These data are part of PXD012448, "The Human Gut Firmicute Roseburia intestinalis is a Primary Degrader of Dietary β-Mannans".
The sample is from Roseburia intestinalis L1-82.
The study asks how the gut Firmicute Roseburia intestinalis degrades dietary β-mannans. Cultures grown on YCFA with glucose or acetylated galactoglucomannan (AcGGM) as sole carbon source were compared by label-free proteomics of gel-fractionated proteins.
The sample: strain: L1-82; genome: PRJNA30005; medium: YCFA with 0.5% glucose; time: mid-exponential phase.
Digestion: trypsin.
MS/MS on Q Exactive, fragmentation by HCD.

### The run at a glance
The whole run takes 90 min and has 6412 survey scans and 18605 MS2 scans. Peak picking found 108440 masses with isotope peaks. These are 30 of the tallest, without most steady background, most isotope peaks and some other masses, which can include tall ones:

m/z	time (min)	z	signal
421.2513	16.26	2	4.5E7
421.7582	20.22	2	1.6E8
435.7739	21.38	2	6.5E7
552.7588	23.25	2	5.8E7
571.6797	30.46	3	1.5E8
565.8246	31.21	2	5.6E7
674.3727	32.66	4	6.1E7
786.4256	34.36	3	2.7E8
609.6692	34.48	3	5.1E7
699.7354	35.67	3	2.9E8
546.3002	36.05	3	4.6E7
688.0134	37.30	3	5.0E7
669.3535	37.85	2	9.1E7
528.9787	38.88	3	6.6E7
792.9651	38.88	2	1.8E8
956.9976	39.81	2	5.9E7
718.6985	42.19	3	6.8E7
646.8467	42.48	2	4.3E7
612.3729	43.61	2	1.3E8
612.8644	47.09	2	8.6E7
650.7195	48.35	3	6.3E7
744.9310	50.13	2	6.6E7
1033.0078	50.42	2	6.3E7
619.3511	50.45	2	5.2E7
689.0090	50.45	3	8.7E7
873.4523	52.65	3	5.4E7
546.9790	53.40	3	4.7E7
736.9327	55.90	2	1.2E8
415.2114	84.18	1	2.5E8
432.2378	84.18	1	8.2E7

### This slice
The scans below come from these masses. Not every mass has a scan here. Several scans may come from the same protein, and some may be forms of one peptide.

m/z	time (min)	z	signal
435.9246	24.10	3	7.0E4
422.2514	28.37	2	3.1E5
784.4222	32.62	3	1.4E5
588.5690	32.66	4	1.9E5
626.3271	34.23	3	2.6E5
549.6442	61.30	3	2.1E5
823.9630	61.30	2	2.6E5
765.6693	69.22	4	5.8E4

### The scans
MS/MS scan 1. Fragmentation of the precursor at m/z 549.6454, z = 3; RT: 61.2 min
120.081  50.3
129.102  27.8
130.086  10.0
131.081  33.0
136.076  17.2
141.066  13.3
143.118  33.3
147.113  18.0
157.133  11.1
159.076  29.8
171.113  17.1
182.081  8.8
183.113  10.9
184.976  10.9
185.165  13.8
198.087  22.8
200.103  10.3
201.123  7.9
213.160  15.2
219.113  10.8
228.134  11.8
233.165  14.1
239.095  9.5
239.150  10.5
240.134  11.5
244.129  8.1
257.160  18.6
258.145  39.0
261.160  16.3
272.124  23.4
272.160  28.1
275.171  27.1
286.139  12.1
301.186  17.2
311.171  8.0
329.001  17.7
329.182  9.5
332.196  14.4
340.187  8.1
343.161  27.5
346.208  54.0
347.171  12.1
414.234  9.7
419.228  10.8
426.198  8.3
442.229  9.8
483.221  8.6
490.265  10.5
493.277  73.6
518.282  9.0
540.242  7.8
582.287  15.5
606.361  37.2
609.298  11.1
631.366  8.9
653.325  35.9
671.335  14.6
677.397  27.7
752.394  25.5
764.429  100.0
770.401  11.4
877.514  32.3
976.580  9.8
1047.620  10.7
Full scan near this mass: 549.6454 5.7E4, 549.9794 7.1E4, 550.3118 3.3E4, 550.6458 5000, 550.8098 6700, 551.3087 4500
Ion assignments:
| m/z | ion |
|---|---|
| 764.429 | y(7) |
| 493.277 | y(4) |
| 346.208 | y(3) |
| 120.081 | Imm-F |
| 258.145 | y(2)-NH3 |
| 606.361 | y(5) |
| 653.325 | b(8)-H2O |
| 143.118 | internal GI-CO |
| 131.081 | a(2) |
| 877.514 | y(8) |
| 159.076 | b(2) |
| 272.160 | internal TGI |
| 129.102 | y(1)-H2O |
| 677.397 | y(6) |
| 343.161 | internal GIDG |
| 275.171 | y(2) |
| 752.394 | b(9)-H2O |
| 272.124 | internal DGV |
| 198.087 | b(3)-H2O |
| 257.160 | y(2)-H2O |
| 147.113 | y(1) |
| 301.186 | a(4) |
| 171.113 | internal GI |
| 261.160 | internal IF |
| 582.287 | b(7)-H2O |
| 213.160 | internal VI |
| 671.335 | b(8) |
| 332.196 | internal AIF |
| 233.165 | internal IF-CO |
| 185.165 | internal VI-CO |
| 141.066 | b(2)-H2O |
| 286.139 | internal GID |
| 347.171 | internal FAQ |
| 228.134 | internal GVA |
| 770.401 | b(9) |
| 183.113 | internal IS-H2O |
| 219.113 | internal FA |
| 419.228 | internal SAIF |
| 1047.620 | y(10) |
| 200.103 | internal AQ |
| 130.086 | y(1)-NH3 |
| 976.580 | y(9) |
| 329.182 | b(4) |
| 483.221 | b(6)-H2O |
| 426.198 | b(5)-H2O |
| 311.171 | b(4)-H2O |
| 201.123 | internal IS |
Suggested sequence: GTGIDGVAVISAIFAQK, probability 99%
From: Thiamine-phosphate synthase (thiE, C7GD13)

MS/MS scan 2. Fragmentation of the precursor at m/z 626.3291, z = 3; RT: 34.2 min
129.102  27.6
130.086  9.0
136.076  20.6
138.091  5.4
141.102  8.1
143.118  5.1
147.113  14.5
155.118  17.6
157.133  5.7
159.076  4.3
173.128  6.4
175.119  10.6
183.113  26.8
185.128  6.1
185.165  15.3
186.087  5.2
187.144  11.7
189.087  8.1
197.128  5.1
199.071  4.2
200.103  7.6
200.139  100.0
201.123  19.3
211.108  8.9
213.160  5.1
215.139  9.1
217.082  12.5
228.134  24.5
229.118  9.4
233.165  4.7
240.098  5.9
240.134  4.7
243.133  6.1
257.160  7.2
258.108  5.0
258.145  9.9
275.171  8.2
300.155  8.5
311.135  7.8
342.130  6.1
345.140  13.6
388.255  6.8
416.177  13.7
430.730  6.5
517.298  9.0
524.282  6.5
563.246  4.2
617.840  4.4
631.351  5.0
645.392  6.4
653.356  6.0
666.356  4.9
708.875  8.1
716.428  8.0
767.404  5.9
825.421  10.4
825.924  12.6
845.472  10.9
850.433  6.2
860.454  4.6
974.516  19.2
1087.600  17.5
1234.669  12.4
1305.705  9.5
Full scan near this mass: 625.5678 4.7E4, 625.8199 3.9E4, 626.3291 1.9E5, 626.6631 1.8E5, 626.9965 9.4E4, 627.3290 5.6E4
Ion assignments:
| m/z | ion |
|---|---|
| 200.139 | a(2) |
| 129.102 | y(1)-H2O |
| 183.113 | internal LS-H2O |
| 228.134 | b(2) |
| 201.123 | internal LS |
| 974.516 | y(8) |
| 1087.600 | y(9) |
| 147.113 | y(1) |
| 416.177 | internal SEQA |
| 345.140 | internal SEQ |
| 825.924 | y(14)^2+ iso1 |
| 217.082 | internal SE |
| 1234.669 | y(10) |
| 845.472 | y(7) |
| 825.421 | y(14)^2+ |
| 258.145 | y(2)-NH3 |
| 1305.705 | y(11) |
| 215.139 | internal LE-CO |
| 517.298 | y(4) |
| 130.086 | y(1)-NH3 |
| 211.108 | b(2)-NH3 |
| 275.171 | y(2) |
| 189.087 | internal SE-CO |
| 708.875 | y(12)-NH3^2+ |
| 716.428 | y(6) |
| 200.103 | internal QA |
| 257.160 | y(2)-H2O |
| 388.255 | y(3) |
| 645.392 | y(5) |
| 173.128 | internal LS-CO |
| 243.133 | internal LE |
| 653.356 | y(11)^2+ |
| 240.098 | internal EQ-H2O |
| 138.091 | y(2)^2+ |
| 258.108 | internal EQ |
| 617.840 | y(10)^2+ |
| 199.071 | internal SE-H2O |
Suggested sequence: NLSEQAFLEEAKEIQK, probability 99%
From: Thiamine-phosphate synthase (thiE, C7GD13)

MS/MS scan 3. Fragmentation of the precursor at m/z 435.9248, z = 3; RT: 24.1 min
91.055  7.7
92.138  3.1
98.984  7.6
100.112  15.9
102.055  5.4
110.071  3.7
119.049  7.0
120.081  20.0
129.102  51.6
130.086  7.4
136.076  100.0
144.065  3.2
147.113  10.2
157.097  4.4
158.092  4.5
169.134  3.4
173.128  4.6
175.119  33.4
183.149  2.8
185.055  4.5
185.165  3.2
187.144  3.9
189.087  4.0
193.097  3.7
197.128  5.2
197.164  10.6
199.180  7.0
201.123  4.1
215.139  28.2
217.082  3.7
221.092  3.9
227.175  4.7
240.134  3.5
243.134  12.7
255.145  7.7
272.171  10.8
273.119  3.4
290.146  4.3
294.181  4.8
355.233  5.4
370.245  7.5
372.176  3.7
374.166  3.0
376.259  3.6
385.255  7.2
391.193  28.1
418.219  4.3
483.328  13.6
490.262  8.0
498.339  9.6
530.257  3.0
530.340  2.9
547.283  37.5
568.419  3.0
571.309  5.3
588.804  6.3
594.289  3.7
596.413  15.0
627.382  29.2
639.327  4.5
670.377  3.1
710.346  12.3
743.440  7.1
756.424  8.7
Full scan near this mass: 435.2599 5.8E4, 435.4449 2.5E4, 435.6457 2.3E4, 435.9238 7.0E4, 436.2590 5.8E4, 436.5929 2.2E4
Ion assignments:
| m/z | ion |
|---|---|
| 136.076 | Imm-Y |
| 129.102 | internal GV-CO |
| 547.283 | y(5) |
| 175.119 | y(1) |
| 391.193 | y(3) |
| 120.081 | b(2)-H2O^2+ |
| 596.413 | b(5) |
| 483.328 | b(4) |
| 710.346 | y(6) |
| 490.262 | y(4) |
| 370.245 | b(3) |
| 199.180 | internal LL-CO |
| 355.233 | internal QLL |
| 227.175 | internal LL |
| 173.128 | internal VT-CO |
| 158.092 | y(1)-NH3 |
| 157.097 | internal GV |
| 290.146 | y(2) |
| 201.123 | internal VT |
| 189.087 | internal TD-CO |
| 221.092 | internal YG |
| 217.082 | internal TD |
| 193.097 | internal YG-CO |
| 240.134 | b(2)-NH3 |
| 273.119 | y(2)-NH3 |
| 530.257 | y(5)-NH3 |
| 374.166 | y(3)-NH3 |
| 568.419 | a(5) |
Suggested sequence: KQLLLYGVTDR, probability 99%
From: Thiamine-phosphate synthase (thiE, C7GD13)

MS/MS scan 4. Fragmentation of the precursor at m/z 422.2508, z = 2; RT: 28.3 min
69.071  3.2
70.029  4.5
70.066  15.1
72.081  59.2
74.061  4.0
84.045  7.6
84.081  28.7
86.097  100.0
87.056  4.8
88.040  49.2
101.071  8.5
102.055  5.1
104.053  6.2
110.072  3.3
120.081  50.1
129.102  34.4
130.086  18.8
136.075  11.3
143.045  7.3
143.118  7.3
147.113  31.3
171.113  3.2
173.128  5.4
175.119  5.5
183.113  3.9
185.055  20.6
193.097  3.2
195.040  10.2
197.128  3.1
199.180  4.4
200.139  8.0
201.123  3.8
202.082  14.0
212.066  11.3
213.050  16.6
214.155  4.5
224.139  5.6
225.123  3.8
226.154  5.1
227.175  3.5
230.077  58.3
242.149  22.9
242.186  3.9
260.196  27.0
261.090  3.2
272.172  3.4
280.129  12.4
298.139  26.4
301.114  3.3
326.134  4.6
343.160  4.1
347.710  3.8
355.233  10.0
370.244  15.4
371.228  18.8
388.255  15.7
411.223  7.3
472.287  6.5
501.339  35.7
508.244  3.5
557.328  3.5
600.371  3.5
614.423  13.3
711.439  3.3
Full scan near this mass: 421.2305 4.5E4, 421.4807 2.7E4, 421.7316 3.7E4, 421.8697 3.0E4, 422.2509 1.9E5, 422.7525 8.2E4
Ion assignments:
| m/z | ion |
|---|---|
| 86.097 | Imm-L/I |
| 230.077 | b(2) |
| 88.040 | a(1) |
| 501.339 | y(4) |
| 129.102 | y(1)-H2O |
| 147.113 | y(1) |
| 84.081 | Imm-K-NH3 |
| 260.196 | y(2) |
| 242.149 | internal LQ |
| 371.228 | y(3)-NH3 |
| 130.086 | y(1)-NH3 |
| 213.050 | b(2)-NH3 |
| 388.255 | y(3) |
| 370.244 | y(3)-H2O |
| 202.082 | a(2) |
| 614.423 | y(5) |
| 212.066 | b(2)-H2O |
| 355.233 | internal ILQ |
| 101.071 | Imm-Q |
| 84.045 | Imm-Q-NH3 |
| 87.056 | Imm-N |
| 326.134 | b(3)-NH3 |
| 214.155 | internal LQ-CO |
| 199.180 | internal IL-CO |
| 343.160 | b(3) |
| 242.186 | y(2)-H2O |
| 227.175 | internal IL |
| 711.439 | y(6)-NH3 |
Suggested sequence: DNILQLK, probability 99%
From: Thiamine-phosphate synthase (thiE, C7GD13)

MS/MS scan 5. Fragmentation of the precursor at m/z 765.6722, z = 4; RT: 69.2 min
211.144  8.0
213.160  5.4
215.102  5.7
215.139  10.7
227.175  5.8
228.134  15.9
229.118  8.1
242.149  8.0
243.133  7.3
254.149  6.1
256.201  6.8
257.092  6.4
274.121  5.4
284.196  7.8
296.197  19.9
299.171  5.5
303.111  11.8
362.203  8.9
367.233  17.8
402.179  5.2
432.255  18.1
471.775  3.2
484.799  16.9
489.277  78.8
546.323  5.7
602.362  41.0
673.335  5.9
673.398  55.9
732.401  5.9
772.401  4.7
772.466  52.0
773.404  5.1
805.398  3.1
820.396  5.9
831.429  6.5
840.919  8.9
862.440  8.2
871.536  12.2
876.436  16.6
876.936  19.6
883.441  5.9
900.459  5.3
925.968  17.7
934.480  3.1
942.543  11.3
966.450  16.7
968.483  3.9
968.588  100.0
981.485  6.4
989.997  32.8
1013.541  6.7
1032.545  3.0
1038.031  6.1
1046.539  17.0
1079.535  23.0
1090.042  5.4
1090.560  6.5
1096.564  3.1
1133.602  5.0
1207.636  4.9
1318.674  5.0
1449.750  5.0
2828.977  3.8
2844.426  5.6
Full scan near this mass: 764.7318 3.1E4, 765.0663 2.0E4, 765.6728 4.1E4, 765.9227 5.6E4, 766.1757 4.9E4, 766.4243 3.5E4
Ion assignments:
| m/z | ion |
|---|---|
| 968.588 | y(10) |
| 489.277 | y(5) |
| 673.398 | y(7) |
| 772.466 | y(8) |
| 602.362 | y(6) |
| 989.997 | b(18)^2+ |
| 1079.535 | b(10) |
| 296.197 | internal PVV |
| 876.936 | b(16)^2+ iso1 |
| 432.255 | y(4) |
| 367.233 | internal PVVA |
| 925.968 | b(17)^2+ |
| 1046.539 | b(19)^2+ |
| 484.799 | y(10)^2+ |
| 966.450 | b(9) |
| 876.436 | b(16)^2+ |
| 228.134 | internal VQ |
| 871.536 | y(9) |
| 303.111 | internal C[Carbamidomethyl]AA |
| 215.139 | internal TL |
| 840.919 | b(15)^2+ |
| 229.118 | internal LD |
| 242.149 | internal QI |
| 211.144 | internal IP |
| 284.196 | internal VAI |
| 243.133 | internal EI |
| 981.485 | b(18)-NH3^2+ |
| 1038.031 | b(19)-NH3^2+ |
| 215.102 | b(2) |
| 299.171 | internal AVQ |
| 213.160 | internal VL |
| 274.121 | internal IC[Carbamidomethyl] |
| 402.179 | internal C[Carbamidomethyl]AAV |
| 1449.750 | b(13) |
| 1207.636 | b(11) |
| 805.398 | b(14)^2+ |
Suggested sequence: DVGTLDHEVLKEIC[Carbamidomethyl]AAVQIPVVAIGGISR, probability 99%
From: Thiamine-phosphate synthase (thiE, C7GD13)

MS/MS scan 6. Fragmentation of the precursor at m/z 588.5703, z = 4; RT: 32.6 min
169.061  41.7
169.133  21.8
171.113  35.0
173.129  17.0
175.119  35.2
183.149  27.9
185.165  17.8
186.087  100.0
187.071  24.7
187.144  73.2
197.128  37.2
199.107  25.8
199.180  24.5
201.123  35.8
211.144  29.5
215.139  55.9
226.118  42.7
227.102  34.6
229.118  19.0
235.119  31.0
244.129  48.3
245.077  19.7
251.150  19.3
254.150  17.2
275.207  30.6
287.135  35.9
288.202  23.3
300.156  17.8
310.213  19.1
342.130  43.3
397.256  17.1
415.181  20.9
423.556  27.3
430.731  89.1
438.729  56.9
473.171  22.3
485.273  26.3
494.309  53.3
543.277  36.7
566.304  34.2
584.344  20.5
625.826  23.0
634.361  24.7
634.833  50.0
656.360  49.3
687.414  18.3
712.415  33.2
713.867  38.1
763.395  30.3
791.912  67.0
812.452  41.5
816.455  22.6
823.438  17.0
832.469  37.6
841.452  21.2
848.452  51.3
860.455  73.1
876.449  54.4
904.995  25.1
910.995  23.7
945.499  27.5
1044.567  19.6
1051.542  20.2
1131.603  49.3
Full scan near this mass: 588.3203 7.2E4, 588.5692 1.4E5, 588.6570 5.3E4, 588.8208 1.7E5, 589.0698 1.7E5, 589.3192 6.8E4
Ion assignments:
| m/z | ion |
|---|---|
| 791.912 | y(15)^2+ |
| 848.452 | y(16)^2+ |
| 634.833 | y(11)^2+ |
| 1131.603 | y(10) |
| 656.360 | b(6) |
| 244.129 | internal GVS |
| 226.118 | internal GVS-H2O |
| 713.867 | y(13)^2+ |
| 543.277 | b(5) |
| 171.113 | b(2) |
| 566.304 | y(10)^2+ |
| 763.395 | y(14)^2+ |
| 945.499 | y(8) |
| 423.556 | y(11)^3+ |
| 904.995 | y(17)^2+ |
| 625.826 | y(11)-H2O^2+ |
| 816.455 | y(7) |
| 415.181 | b(4) |
| 1044.567 | y(9) |
| 687.414 | y(6) |
| 300.156 | b(3) |
Suggested sequence: LGEDKIIGVSAHSVEEALRAEK, probability 99%
From: Thiamine-phosphate synthase (thiE, C7GD13)

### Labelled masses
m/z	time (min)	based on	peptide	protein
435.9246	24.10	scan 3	KQLLLYGVTDR	thiE
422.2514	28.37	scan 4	DNILQLK	thiE
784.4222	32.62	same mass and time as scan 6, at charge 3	LGEDKIIGVSAHSVEEALRAEK	thiE
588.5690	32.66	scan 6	LGEDKIIGVSAHSVEEALRAEK	thiE
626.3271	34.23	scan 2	NLSEQAFLEEAKEIQK	thiE
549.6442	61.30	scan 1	GTGIDGVAVISAIFAQK	thiE
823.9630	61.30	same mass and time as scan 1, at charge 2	GTGIDGVAVISAIFAQK	thiE
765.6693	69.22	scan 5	DVGTLDHEVLKEIC[Carbamidomethyl]AAVQIPVVAIGGISR	thiE

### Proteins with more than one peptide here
- Scans 1, 2, 3, 4, 5 and 6: 6 peptides of Thiamine-phosphate synthase (thiE, C7GD13). These scans cover residues 6-16, 45-60, 102-123 and 142-194 of its 212 residues.